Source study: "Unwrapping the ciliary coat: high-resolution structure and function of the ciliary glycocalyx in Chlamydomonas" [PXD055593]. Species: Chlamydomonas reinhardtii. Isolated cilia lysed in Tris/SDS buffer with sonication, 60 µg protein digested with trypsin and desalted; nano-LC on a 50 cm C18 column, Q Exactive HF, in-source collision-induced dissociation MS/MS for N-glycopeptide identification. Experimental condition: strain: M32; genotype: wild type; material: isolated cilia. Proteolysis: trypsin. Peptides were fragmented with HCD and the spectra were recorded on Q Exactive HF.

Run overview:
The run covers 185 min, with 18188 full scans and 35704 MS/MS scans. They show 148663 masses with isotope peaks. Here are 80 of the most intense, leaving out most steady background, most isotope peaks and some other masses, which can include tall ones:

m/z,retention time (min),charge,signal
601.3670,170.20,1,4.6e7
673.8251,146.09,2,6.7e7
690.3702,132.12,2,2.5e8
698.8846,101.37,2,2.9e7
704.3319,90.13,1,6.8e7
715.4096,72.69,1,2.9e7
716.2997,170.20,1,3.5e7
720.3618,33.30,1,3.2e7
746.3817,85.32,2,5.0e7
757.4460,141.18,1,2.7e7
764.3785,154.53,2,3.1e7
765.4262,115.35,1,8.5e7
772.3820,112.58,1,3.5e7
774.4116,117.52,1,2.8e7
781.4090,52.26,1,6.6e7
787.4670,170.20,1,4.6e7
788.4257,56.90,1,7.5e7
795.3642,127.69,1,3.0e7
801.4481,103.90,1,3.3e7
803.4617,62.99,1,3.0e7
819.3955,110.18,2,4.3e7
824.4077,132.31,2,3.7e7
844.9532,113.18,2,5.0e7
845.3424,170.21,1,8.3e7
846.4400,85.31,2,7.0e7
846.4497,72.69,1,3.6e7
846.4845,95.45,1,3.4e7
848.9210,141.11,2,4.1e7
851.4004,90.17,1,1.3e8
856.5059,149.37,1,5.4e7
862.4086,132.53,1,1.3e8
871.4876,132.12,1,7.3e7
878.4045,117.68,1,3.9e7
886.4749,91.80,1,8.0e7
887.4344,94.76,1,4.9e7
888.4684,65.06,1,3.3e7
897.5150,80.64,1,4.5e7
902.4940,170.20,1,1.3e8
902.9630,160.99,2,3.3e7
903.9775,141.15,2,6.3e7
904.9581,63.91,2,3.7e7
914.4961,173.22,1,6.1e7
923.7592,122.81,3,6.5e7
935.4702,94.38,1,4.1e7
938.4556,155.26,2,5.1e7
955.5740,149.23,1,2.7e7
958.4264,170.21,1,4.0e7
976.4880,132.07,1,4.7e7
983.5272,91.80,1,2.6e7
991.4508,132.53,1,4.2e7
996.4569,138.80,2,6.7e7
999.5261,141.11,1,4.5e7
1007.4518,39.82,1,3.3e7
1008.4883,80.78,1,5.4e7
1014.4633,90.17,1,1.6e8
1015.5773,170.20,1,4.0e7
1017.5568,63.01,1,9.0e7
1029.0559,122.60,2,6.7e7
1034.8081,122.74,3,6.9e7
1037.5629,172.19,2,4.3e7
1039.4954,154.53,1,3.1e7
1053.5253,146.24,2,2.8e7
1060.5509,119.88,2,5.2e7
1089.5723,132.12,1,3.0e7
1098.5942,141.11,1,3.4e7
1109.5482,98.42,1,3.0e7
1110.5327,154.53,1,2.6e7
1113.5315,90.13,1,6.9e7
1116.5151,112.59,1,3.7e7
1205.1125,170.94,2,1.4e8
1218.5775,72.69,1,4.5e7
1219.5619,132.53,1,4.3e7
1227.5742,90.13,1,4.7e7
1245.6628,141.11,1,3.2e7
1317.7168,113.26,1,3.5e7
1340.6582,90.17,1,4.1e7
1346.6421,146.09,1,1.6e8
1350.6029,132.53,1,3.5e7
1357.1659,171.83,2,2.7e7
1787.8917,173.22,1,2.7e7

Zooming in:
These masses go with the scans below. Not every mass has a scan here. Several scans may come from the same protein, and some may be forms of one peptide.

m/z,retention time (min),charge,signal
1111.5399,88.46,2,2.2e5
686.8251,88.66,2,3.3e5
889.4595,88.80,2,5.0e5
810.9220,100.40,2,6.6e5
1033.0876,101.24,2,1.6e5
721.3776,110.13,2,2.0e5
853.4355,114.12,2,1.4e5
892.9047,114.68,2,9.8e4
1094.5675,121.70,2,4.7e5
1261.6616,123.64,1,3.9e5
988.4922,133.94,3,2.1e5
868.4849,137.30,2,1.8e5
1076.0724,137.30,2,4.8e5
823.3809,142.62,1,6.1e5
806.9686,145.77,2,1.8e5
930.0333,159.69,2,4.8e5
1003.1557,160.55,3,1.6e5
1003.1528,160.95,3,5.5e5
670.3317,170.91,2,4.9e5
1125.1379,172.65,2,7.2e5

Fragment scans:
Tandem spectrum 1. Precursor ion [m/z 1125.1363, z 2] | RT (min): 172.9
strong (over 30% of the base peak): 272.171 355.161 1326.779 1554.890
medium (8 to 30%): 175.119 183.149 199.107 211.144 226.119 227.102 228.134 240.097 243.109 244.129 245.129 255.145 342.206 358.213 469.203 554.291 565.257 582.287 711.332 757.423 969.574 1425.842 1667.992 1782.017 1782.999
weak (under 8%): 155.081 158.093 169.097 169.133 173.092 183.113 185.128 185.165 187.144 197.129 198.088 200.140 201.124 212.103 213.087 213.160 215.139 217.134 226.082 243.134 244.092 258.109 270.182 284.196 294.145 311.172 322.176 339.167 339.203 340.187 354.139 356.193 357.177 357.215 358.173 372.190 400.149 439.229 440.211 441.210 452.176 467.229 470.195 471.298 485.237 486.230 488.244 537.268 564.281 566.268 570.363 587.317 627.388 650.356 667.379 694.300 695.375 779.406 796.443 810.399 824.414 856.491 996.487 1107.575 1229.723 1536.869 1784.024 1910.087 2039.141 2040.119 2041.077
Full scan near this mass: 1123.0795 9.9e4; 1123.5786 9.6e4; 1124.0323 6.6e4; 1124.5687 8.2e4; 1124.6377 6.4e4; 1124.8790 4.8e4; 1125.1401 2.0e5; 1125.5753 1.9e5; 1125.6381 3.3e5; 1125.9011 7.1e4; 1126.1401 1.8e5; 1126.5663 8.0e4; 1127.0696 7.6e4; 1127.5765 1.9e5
Leading candidate: IPEQNIEVPFLLVGLVSEPR (99%)
Fragment assignments: 158.093 [y_1-NH3]; 169.133 [int VP-CO]; 175.119 [y_1]; 183.149 [a_2]; 185.165 [int LV-CO]; 197.129 [int VP]; 199.107 [int PE-CO]; 200.140 [int NI-CO]; 211.144 [b_2]; 213.160 [int LV]; 215.139 [int IE-CO]; 217.134 [int PF-CO]; 227.102 [int PE]; 228.134 [int NI]; 240.097 [int EQ-H2O]; 243.109 [int QN]; 243.134 [int IE]; 245.129 [int PF]; 255.145 [y_2-NH3]; 258.109 [int EQ]; 270.182 [int LVG]; 272.171 [y_2]; 322.176 [b_3-H2O]; 339.167 [int NIE-H2O]; 340.187 [b_3]; 355.161 [int PEQ]; 356.193 [int QNI]; 357.177 [int NIE]; 357.215 [int GLVS]; 358.213 [int PFL]; 469.203 [int PEQN]; 471.298 [int PFLL]; 485.237 [int EQNI]; 488.244 [y_4]; 554.291 [a_5]; 564.281 [b_5-H2O]; 565.257 [b_5-NH3]; 570.363 [int PFLLV]; 582.287 [b_5]; 587.317 [y_5]; 627.388 [int PFLLVG]; 667.379 [a_6]; 695.375 [b_6]; 711.332 [int PEQNIE]; 757.423 [y_7]; 824.414 [b_7]; 856.491 [y_8]; 969.574 [y_9]; 1229.723 [y_11]; 1326.779 [y_12]; 1425.842 [y_13]; 1536.869 [y_14-H2O]; 1554.890 [y_14]; 1667.992 [y_15]; 1782.017 [y_16]; 1910.087 [y_17]; 2039.141 [y_18]

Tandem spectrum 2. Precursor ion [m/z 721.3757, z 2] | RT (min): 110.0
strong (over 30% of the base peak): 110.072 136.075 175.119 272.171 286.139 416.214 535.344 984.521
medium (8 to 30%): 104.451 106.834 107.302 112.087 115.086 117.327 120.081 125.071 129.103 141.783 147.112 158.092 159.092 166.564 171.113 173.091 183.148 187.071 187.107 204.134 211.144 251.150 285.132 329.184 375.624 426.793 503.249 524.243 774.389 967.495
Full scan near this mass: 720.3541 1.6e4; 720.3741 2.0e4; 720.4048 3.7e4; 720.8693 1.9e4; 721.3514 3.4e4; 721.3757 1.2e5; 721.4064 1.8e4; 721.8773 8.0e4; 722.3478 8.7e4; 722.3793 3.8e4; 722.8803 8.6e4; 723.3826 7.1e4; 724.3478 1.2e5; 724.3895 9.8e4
Leading candidate: ADVATPLLHFSDR (99%)
Fragment assignments: 110.072 [imm. H]; 112.087 [imm. R-NH3]; 120.081 [imm. F]; 158.092 [y_1-NH3]; 171.113 [int VA]; 173.091 [int AT]; 175.119 [y_1]; 183.148 [int PL-CO]; 187.071 [b_2]; 211.144 [int PL]; 251.150 [int LH]; 285.132 [int HF]; 286.139 [b_3]; 524.243 [y_4]; 774.389 [y_6]; 967.495 [y_8-NH3]; 984.521 [y_8]

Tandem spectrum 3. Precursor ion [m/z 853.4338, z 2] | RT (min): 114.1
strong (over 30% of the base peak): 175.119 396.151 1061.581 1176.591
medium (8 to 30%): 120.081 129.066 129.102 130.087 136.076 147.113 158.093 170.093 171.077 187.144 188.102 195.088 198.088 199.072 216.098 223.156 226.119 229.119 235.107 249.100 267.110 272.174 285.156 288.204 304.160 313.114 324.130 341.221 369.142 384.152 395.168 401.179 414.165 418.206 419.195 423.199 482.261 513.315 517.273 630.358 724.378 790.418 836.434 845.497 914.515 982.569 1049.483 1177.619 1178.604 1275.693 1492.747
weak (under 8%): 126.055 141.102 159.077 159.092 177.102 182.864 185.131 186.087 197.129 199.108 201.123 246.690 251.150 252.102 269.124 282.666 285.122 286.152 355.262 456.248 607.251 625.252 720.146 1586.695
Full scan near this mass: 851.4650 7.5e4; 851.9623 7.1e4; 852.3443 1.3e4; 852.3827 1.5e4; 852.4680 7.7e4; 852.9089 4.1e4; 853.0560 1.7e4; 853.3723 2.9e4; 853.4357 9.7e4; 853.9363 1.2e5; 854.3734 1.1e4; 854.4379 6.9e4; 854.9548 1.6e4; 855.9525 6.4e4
Leading candidate: QSNTVDFGQVLVNER (99%)
Fragment assignments: 120.081 [imm. F]; 158.093 [y_1-NH3]; 175.119 [y_1]; 188.102 [a_2]; 198.088 [b_2-H2O]; 199.072 [b_2-NH3]; 216.098 [b_2]; 285.156 [int GQV]; 286.152 [y_2-H2O]; 304.160 [y_2]; 313.114 [b_3-NH3]; 341.221 [int QVL]; 401.179 [y_3-NH3]; 414.165 [b_4-NH3]; 418.206 [y_3]; 419.195 [int VDFG]; 456.248 [int LVNE]; 517.273 [y_4]; 630.358 [y_5]; 914.515 [y_8]; 1061.581 [y_9]; 1176.591 [y_10]; 1275.693 [y_11]

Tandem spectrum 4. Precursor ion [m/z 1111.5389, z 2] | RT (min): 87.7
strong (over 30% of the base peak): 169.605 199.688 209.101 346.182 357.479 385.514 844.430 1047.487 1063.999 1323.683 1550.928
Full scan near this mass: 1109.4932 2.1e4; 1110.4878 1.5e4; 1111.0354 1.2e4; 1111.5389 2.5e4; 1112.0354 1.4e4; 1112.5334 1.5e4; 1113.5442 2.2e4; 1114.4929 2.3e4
Leading candidate: QQEQANAQPGLPDAVAAADGNR isolated at M+1 (55%) / another sequence or form (45%)
Fragment assignments: 346.182 [y_3]; 844.430 [y_9]; 1323.683 [y_14]

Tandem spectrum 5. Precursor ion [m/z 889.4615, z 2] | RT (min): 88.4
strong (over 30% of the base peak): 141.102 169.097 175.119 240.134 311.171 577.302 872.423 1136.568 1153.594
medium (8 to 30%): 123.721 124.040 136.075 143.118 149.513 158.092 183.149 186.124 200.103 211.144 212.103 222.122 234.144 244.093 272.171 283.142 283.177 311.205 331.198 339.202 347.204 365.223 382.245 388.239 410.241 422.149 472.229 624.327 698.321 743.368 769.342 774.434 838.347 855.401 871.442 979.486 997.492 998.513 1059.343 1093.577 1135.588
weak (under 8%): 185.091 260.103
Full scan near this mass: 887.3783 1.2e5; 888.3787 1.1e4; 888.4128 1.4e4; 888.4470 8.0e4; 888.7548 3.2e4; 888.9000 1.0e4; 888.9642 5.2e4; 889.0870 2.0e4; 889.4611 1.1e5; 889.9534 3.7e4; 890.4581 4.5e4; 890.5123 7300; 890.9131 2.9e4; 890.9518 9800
Leading candidate: APAAVVDPLAPEEEGRR isolated at M+1 (99%)
Fragment assignments: 141.102 [a_2]; 158.092 [y_1-NH3]; 169.097 [b_2]; 175.119 [y_1]; 183.149 [int PL-CO]; 211.144 [int PL]; 222.122 [b_3-H2O]; 240.134 [b_3]; 283.177 [a_4]; 311.171 [b_4]; 339.202 [int PAAV]; 382.245 [a_5]; 388.239 [y_3]; 410.241 [b_5]; 472.229 [y_8(2+)]; 577.302 [y_10(2+)]; 624.327 [b_7]; 855.401 [y_7-NH3]; 872.423 [y_7]; 1135.588 [y_10-H2O]; 1136.568 [y_10-NH3]; 1153.594 [y_10]

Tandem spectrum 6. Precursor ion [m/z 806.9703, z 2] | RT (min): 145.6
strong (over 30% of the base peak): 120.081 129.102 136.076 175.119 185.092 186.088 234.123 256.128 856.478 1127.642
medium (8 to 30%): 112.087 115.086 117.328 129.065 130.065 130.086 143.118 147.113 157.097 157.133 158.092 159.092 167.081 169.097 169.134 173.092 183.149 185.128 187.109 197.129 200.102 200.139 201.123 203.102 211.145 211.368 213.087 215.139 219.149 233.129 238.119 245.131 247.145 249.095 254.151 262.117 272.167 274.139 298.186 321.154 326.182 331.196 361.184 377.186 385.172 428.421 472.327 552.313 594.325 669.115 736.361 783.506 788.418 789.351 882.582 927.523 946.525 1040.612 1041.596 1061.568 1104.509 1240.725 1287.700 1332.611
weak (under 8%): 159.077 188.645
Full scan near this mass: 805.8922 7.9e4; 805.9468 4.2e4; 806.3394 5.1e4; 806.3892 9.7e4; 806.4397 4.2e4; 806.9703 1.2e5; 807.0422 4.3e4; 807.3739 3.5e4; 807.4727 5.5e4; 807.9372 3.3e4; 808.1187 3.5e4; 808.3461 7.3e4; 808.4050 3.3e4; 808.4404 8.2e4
Leading candidate: TTAVLSLAPSAELLAR (99%)
Fragment assignments: 112.087 [imm. R-NH3]; 158.092 [y_1-NH3]; 175.119 [y_1]; 185.092 [b_2-H2O]; 203.102 [b_2]; 256.128 [b_3-H2O]; 274.139 [b_3]; 385.172 [int PSAE]; 472.327 [y_4]; 856.478 [y_8]; 927.523 [y_9]; 1040.612 [y_10]; 1127.642 [y_11]; 1240.725 [y_12]

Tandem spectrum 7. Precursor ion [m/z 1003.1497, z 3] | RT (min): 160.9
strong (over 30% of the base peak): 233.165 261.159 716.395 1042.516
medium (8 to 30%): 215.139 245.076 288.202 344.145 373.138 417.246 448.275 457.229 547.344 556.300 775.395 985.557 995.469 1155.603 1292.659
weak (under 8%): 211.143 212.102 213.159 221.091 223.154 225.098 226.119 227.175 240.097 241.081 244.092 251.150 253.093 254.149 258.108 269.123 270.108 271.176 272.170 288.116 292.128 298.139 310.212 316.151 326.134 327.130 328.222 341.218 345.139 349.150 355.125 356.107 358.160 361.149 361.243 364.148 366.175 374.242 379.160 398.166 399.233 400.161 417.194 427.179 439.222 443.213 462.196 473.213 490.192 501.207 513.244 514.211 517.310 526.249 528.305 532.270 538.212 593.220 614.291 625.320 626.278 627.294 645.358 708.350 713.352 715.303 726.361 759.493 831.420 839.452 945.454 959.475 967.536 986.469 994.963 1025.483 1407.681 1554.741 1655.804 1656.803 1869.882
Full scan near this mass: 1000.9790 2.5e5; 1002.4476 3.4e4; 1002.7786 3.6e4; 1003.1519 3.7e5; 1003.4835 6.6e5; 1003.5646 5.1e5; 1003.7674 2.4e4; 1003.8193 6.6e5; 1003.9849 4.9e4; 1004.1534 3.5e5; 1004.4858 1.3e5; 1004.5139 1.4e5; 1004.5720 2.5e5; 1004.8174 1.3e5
Leading candidate: FLLTGEGYQEDVTFDHLPNDALDELR (99%)
Fragment assignments: 211.143 [int LP]; 212.102 [int PN]; 215.139 [int LT]; 221.091 [int GY]; 223.154 [int HL-CO]; 225.098 [int DH-CO]; 227.175 [int LL]; 233.165 [a_2]; 240.097 [int QE-H2O]; 244.092 [int GEG]; 245.076 [int ED]; 251.150 [int HL]; 253.093 [int DH]; 258.108 [int QE]; 261.159 [b_2]; 270.108 [int TGE-H2O]; 271.176 [y_2-NH3]; 288.116 [int TGE]; 288.202 [y_2]; 292.128 [int YQ]; 298.139 [int DVT-H2O]; 310.212 [int LLT-H2O]; 316.151 [int DVT]; 326.134 [int EDV-H2O]; 327.130 [int PND]; 328.222 [int LLT]; 344.145 [int EDV]; 345.139 [int TGEG]; 349.150 [int GYQ]; 355.125 [int QED-H2O]; 358.160 [int LDE]; 364.148 [int TFD]; 366.175 [int DHL]; 373.138 [int QED]; 374.242 [b_3]; 398.166 [int PNDA]; 399.233 [y_3-H2O]; 400.161 [int FDH]; 417.246 [y_3]; 501.207 [int TFDH]; 513.244 [y_9-NH3(2+)]; 532.270 [y_4]; 626.278 [int PNDALD]; 645.358 [y_5]; 716.395 [y_6]; 831.420 [y_7]; 945.454 [y_8]; 1025.483 [y_9-NH3]; 1042.516 [y_9]; 1155.603 [y_10]; 1292.659 [y_11]; 1407.681 [y_12]; 1554.741 [y_13]; 1655.804 [y_14]; 1656.803 [y_14 M+1]; 1869.882 [y_16]

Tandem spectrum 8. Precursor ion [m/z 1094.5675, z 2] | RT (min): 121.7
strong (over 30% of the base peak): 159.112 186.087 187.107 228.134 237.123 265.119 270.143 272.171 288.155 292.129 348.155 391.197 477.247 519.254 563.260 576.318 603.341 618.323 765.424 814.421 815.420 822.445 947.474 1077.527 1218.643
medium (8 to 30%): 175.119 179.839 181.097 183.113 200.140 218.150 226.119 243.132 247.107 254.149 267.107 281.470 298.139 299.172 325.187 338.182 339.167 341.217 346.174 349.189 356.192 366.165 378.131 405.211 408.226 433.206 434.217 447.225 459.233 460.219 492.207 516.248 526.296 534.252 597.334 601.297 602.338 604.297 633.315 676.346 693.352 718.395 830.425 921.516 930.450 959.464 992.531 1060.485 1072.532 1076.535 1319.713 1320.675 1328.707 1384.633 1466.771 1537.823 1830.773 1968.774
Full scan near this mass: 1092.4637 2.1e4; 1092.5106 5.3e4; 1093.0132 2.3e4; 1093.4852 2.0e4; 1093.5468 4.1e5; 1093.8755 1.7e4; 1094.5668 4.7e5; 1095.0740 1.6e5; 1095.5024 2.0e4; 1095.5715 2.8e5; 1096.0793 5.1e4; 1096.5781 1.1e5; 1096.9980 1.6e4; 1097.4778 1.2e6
Leading candidate: SVTYTVAFTPEAVGPAAHELK (99%)
Fragment assignments: 159.112 [a_2]; 187.107 [b_2]; 226.119 [int GPA]; 228.134 [int AVG]; 254.149 [int VGP]; 270.143 [b_3-H2O]; 288.155 [b_3]; 298.139 [int PEA]; 325.187 [int AVGP]; 346.174 [int FTP]; 348.155 [int TYT-H2O]; 366.165 [int TYT]; 433.206 [b_4-H2O]; 526.296 [y_4]; 534.252 [b_5-H2O]; 597.334 [y_5]; 633.315 [b_6-H2O]; 765.424 [y_7]; 822.445 [y_8]; 921.516 [y_9]; 1218.643 [y_12]; 1466.771 [y_14]

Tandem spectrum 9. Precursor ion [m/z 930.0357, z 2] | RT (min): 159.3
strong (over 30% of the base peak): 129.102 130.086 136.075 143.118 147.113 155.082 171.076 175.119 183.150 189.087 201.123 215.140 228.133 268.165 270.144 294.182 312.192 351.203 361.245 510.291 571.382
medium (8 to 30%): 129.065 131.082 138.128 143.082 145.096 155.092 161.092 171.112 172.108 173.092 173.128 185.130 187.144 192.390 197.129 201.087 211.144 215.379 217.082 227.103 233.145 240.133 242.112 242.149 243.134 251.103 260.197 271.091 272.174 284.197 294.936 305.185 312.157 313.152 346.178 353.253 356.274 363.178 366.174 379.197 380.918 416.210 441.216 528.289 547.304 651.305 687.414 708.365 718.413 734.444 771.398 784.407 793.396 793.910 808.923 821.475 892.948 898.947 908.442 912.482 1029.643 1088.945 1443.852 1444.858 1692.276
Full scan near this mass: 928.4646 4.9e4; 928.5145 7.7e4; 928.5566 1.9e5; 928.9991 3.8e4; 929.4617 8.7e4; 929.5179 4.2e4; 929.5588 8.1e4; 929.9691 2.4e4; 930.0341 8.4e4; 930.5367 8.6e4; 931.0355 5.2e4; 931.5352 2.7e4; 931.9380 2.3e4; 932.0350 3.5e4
Leading candidate: STVQPGLLELSYPITIK (99%)
Fragment assignments: 129.102 [y_1-H2O]; 130.086 [y_1-NH3]; 136.075 [imm. Y]; 147.113 [y_1]; 161.092 [a_2]; 171.076 [b_2-H2O]; 189.087 [b_2]; 260.197 [y_2]; 268.165 [int PGL]; 270.144 [b_3-H2O]; 284.197 [int GLL]; 294.182 [int PIT-H2O]; 312.192 [int PIT]; 361.245 [y_3]; 416.210 [b_4]; 510.291 [int PGLLE]; 571.382 [y_5]; 734.444 [y_6]; 821.475 [y_7]; 1443.852 [y_13]; 1444.858 [y_13 M+1]

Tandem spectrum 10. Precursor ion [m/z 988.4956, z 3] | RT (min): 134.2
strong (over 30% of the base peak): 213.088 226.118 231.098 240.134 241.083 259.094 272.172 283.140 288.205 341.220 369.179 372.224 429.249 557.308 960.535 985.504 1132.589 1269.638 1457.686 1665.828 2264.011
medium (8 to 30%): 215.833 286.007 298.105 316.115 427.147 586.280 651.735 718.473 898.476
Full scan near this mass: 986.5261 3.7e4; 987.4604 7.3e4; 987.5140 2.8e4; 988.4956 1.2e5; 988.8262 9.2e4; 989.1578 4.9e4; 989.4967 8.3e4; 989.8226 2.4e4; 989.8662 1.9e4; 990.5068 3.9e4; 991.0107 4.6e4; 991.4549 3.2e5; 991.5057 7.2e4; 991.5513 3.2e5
Leading candidate: EEEGVGSLEAVAGAGPLGAHFSAGNVGAGPQK (90%)
Fragment assignments: 226.118 [int PQ]; 231.098 [a_2]; 241.083 [b_2-H2O]; 259.094 [b_2]; 283.140 [int GPQ]; 298.105 [int EEG-H2O]; 316.115 [int EEG]; 372.224 [y_3]; 427.147 [b_4-H2O]; 429.249 [y_4]; 557.308 [y_6]; 898.476 [y_10]; 985.504 [y_11]; 1132.589 [y_12]; 1269.638 [y_13]

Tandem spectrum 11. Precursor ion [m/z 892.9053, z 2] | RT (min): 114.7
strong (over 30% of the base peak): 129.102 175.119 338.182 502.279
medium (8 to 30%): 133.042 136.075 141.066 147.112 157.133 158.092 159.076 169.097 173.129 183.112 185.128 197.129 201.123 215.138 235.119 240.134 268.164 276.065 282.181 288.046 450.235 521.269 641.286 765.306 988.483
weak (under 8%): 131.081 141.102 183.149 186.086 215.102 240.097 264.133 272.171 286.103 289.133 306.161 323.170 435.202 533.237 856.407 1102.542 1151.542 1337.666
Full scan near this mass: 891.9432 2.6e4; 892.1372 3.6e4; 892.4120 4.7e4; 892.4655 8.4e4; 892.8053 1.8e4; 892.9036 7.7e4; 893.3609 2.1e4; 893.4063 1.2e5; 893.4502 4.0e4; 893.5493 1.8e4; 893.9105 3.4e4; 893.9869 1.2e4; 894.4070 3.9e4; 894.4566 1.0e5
Leading candidate: VTGTC[Carbamidomethyl]DYPHISTDYR (90%)
Fragment assignments: 133.042 [imm. C(cam)]; 136.075 [imm. Y]; 158.092 [y_1-NH3]; 173.129 [a_2]; 175.119 [y_1]; 183.112 [b_2-H2O]; 201.123 [b_2]; 240.134 [b_3-H2O]; 338.182 [y_2]; 435.202 [y_3-H2O]; 641.286 [y_5]; 988.483 [y_8]; 1151.542 [y_9]

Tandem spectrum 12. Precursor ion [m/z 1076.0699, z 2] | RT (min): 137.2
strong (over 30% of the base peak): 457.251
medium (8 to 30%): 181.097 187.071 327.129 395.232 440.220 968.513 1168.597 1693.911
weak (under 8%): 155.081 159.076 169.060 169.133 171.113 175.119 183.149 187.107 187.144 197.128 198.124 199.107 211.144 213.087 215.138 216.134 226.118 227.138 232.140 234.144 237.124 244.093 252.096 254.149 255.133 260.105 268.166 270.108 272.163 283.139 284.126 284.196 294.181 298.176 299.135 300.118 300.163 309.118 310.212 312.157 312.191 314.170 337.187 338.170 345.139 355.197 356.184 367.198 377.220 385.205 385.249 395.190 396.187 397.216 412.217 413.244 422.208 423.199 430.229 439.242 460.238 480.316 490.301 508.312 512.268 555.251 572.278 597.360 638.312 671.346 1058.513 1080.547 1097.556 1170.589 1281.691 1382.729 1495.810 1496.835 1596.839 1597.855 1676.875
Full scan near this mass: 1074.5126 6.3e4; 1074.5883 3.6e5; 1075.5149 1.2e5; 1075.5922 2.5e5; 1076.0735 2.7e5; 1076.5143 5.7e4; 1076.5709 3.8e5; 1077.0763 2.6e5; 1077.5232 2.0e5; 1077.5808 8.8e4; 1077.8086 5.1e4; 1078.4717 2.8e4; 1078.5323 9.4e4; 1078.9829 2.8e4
Leading candidate: GEGTLPTLTIAEPTVVDPQGR (99%)
Fragment assignments: 159.076 [a_2]; 169.060 [b_2-H2O]; 171.113 [int PT-CO]; 175.119 [y_1]; 181.097 [int PT-H2O]; 183.149 [int LP-CO]; 187.071 [b_2]; 187.144 [int TL-CO]; 197.128 [int TL-H2O]; 198.124 [int PQ-CO]; 199.107 [int PT]; 211.144 [int LP]; 213.087 [int DP]; 215.138 [int TL]; 226.118 [int PQ]; 232.140 [y_2]; 244.093 [b_3]; 283.139 [int PQG]; 294.181 [int TLP-H2O]; 298.176 [int PTV]; 312.157 [int VDP]; 312.191 [int TLP]; 314.170 [int IAE]; 327.129 [b_4-H2O]; 345.139 [b_4]; 439.242 [y_4-H2O]; 457.251 [y_4]; 512.268 [int PTVVD]; 555.251 [y_5-NH3]; 572.278 [y_5]; 597.360 [int PTLTIA]; 638.312 [b_7-H2O]; 671.346 [y_6]; 968.513 [y_9]; 1097.556 [y_10]; 1168.597 [y_11]; 1382.729 [y_13]; 1495.810 [y_14]; 1676.875 [b_17-H2O]; 1693.911 [y_16]

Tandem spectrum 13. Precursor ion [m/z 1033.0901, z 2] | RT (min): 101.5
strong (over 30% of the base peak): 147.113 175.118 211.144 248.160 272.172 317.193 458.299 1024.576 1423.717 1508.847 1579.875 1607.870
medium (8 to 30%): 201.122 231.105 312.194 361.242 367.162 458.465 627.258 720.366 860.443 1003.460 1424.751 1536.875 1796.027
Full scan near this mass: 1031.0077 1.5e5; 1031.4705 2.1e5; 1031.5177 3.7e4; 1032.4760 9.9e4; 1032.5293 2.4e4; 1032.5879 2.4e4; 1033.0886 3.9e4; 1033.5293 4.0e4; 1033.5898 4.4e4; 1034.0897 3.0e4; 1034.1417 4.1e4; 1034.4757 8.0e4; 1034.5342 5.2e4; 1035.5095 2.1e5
Leading candidate: LSRPGIVEATPSSGAIAPLTK (90%)
Fragment assignments: 147.113 [y_1]; 201.122 [b_2]; 248.160 [y_2]; 312.194 [int PLT]; 361.242 [y_3]; 458.299 [y_4]; 1024.576 [b_10]; 1424.751 [y_15-NH3]; 1536.875 [y_16-H2O]; 1579.875 [a_17]; 1607.870 [b_17]

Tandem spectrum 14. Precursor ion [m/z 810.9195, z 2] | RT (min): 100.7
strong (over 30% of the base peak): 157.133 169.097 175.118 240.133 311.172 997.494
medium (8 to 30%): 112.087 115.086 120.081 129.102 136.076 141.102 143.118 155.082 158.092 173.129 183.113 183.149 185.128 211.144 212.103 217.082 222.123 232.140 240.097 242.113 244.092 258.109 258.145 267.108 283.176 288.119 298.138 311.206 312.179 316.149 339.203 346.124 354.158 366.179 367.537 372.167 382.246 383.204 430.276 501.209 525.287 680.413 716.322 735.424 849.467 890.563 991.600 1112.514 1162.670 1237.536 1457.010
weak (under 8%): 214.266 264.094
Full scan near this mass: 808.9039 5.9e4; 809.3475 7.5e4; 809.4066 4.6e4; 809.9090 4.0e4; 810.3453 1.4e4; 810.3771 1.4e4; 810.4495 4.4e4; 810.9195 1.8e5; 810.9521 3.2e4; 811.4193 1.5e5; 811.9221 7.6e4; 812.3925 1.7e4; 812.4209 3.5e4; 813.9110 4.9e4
Leading candidate: APAAVVDPLAPEEEGR (99%)
Fragment assignments: 112.087 [imm. R-NH3]; 141.102 [a_2]; 157.133 [int LA-CO]; 158.092 [y_1-NH3]; 169.097 [b_2]; 175.118 [y_1]; 183.149 [int PL-CO]; 185.128 [int LA]; 211.144 [int PL]; 222.123 [b_3-H2O]; 232.140 [y_2]; 240.133 [b_3]; 283.176 [a_4]; 298.138 [int APE]; 311.172 [b_4]; 339.203 [int PAAV]; 716.322 [y_6]; 997.494 [y_9]; 1112.514 [y_10]

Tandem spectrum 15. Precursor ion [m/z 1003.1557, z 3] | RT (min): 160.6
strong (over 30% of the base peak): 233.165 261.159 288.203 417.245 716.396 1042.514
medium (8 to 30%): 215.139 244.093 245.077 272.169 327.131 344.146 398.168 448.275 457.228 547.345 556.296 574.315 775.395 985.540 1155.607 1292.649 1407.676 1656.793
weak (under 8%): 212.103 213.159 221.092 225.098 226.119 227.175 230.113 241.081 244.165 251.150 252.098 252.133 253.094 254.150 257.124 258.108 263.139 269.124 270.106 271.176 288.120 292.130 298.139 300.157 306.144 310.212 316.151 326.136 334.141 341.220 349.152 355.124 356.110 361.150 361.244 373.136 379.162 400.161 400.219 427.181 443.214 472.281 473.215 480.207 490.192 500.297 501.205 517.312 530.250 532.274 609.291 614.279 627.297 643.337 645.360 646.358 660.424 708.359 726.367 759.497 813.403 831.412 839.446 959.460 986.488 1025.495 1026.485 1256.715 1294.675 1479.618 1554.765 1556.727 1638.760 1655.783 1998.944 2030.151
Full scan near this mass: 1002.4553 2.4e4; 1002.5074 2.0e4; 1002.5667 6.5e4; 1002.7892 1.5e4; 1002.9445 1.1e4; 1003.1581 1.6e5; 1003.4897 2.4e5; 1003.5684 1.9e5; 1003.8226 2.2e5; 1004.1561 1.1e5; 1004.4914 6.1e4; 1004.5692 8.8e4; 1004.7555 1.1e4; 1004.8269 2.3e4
The same precursor as scan 7 and at about the same time. Shared peaks include scan 7's y_6, y_7, y_9, y_10, y_11, y_12, y_13 and y_14.
Leading candidate: FLLTGEGYQEDVTFDHLPNDALDELR (99%)
Fragment assignments: 212.103 [int PN]; 215.139 [int LT]; 221.092 [int GY]; 225.098 [int DH-CO]; 227.175 [int LL]; 230.113 [int QE-CO]; 233.165 [a_2]; 244.093 [int GEG]; 245.077 [int ED]; 251.150 [int HL]; 253.094 [int DH]; 258.108 [int QE]; 261.159 [b_2]; 270.106 [int TGE-H2O]; 271.176 [y_2-NH3]; 288.120 [int TGE]; 288.203 [y_2]; 292.130 [int YQ]; 298.139 [int DVT-H2O]; 300.157 [int DAL]; 316.151 [int DVT]; 326.136 [int EDV-H2O]; 327.131 [int PND]; 344.146 [int EDV]; 349.152 [int GYQ]; 355.124 [int QED-H2O]; 373.136 [int QED]; 398.168 [int PNDA]; 400.161 [int FDH]; 400.219 [y_3-NH3]; 417.245 [y_3]; 501.205 [int TFDH]; 532.274 [y_4]; 643.337 [b_6-H2O]; 645.360 [y_5]; 716.396 [y_6]; 813.403 [y_7-H2O]; 831.412 [y_7]; 1025.495 [y_9-NH3]; 1042.514 [y_9]; 1155.607 [y_10]; 1292.649 [y_11]; 1407.676 [y_12]; 1554.765 [y_13]; 1638.760 [y_14-NH3]; 1655.783 [y_14]; 1656.793 [y_14 M+1]; 1998.944 [y_17]

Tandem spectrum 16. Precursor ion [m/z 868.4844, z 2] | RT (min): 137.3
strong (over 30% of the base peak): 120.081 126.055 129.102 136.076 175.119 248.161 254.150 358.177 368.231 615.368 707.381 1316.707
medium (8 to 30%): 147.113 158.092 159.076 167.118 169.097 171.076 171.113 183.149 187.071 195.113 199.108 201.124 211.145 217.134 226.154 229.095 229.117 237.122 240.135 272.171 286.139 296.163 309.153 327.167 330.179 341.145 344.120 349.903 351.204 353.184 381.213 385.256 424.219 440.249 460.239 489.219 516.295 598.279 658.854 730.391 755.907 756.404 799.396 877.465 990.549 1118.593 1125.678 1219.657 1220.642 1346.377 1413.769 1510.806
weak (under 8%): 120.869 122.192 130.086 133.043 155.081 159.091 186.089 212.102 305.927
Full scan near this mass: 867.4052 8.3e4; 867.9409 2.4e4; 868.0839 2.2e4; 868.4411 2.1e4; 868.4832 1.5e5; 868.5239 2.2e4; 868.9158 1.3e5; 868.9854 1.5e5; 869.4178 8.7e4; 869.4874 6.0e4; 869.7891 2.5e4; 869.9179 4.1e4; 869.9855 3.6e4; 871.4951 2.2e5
Leading candidate: PKPPPTQLFDVMPIR (99%)
Fragment assignments: 120.081 [imm. F]; 158.092 [y_1-NH3]; 167.118 [int PP-CO]; 171.113 [int PT-CO]; 175.119 [y_1]; 183.149 [int PI-CO]; 195.113 [int PP]; 199.108 [int PT]; 211.145 [int PI]; 226.154 [b_2]; 296.163 [int PPT]; 309.153 [int PTQ-H2O]; 327.167 [int PTQ]; 368.231 [y_3-NH3]; 385.256 [y_3]; 424.219 [int PPTQ]; 440.249 [int PTQL]; 516.295 [y_4]; 615.368 [y_5]; 658.854 [y_11(2+)]; 707.381 [y_12(2+)]; 730.391 [y_6]; 755.907 [y_13(2+)]; 756.404 [y_13(2+) M+1]; 877.465 [y_7]; 990.549 [y_8]; 1118.593 [y_9]; 1219.657 [y_10]; 1316.707 [y_11]; 1413.769 [y_12]; 1510.806 [y_13]

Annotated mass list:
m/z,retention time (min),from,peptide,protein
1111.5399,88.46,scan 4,QQEQANAQPGLPDAVAAADGNR isolated at M+1 (uncertain),"Uncharacterized protein (A0A2K3E6E5), if the peptide is right"
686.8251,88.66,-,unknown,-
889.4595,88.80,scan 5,APAAVVDPLAPEEEGRR isolated at M+1,Uncharacterized protein (A0A2K3E6E5)
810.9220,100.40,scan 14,APAAVVDPLAPEEEGR,Uncharacterized protein (A0A2K3E6E5)
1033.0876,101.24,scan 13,LSRPGIVEATPSSGAIAPLTK,Uncharacterized protein (A0A2K3E6E5)
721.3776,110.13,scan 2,ADVATPLLHFSDR,Uncharacterized protein (A0A2K3E6E5)
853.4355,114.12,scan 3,QSNTVDFGQVLVNER,Uncharacterized protein (A0A2K3E6E5)
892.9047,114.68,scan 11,VTGTC[Carbamidomethyl]DYPHISTDYR,Uncharacterized protein (A0A2K3E6E5)
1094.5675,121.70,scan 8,SVTYTVAFTPEAVGPAAHELK,Uncharacterized protein (A0A2K3E6E5)
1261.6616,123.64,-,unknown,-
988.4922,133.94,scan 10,EEEGVGSLEAVAGAGPLGAHFSAGNVGAGPQK,Uncharacterized protein (A0A2K3E6E5)
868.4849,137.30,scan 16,PKPPPTQLFDVMPIR,Uncharacterized protein (A0A2K3E6E5)
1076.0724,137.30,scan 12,GEGTLPTLTIAEPTVVDPQGR,Uncharacterized protein (A0A2K3E6E5)
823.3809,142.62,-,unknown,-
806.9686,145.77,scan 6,TTAVLSLAPSAELLAR,Uncharacterized protein (A0A2K3E6E5)
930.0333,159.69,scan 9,STVQPGLLELSYPITIK,Uncharacterized protein (A0A2K3E6E5)
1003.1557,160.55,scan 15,FLLTGEGYQEDVTFDHLPNDALDELR,Uncharacterized protein (A0A2K3E6E5)
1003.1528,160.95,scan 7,FLLTGEGYQEDVTFDHLPNDALDELR,Uncharacterized protein (A0A2K3E6E5)
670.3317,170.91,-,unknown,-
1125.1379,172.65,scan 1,IPEQNIEVPFLLVGLVSEPR,Uncharacterized protein (A0A2K3E6E5)

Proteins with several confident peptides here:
- Scans 1, 2, 3, 5, 6, 7, 8, 9, 10, 11, 12, 13, 14, 15 and 16: 14 peptides of Uncharacterized protein (CHLRE_01g025400v5, A0A2K3E6E5). These scans cover residues 1023-1035, 1198-1212, 1303-1323, 1613-1629, 1718-1734, 1982-2013, 2555-2569, 3335-3355, 3420-3440, 3453-3478, 3849-3868, 4001-4015 and 4240-4255 of its 4929 residues. Scan 4 may belong here too.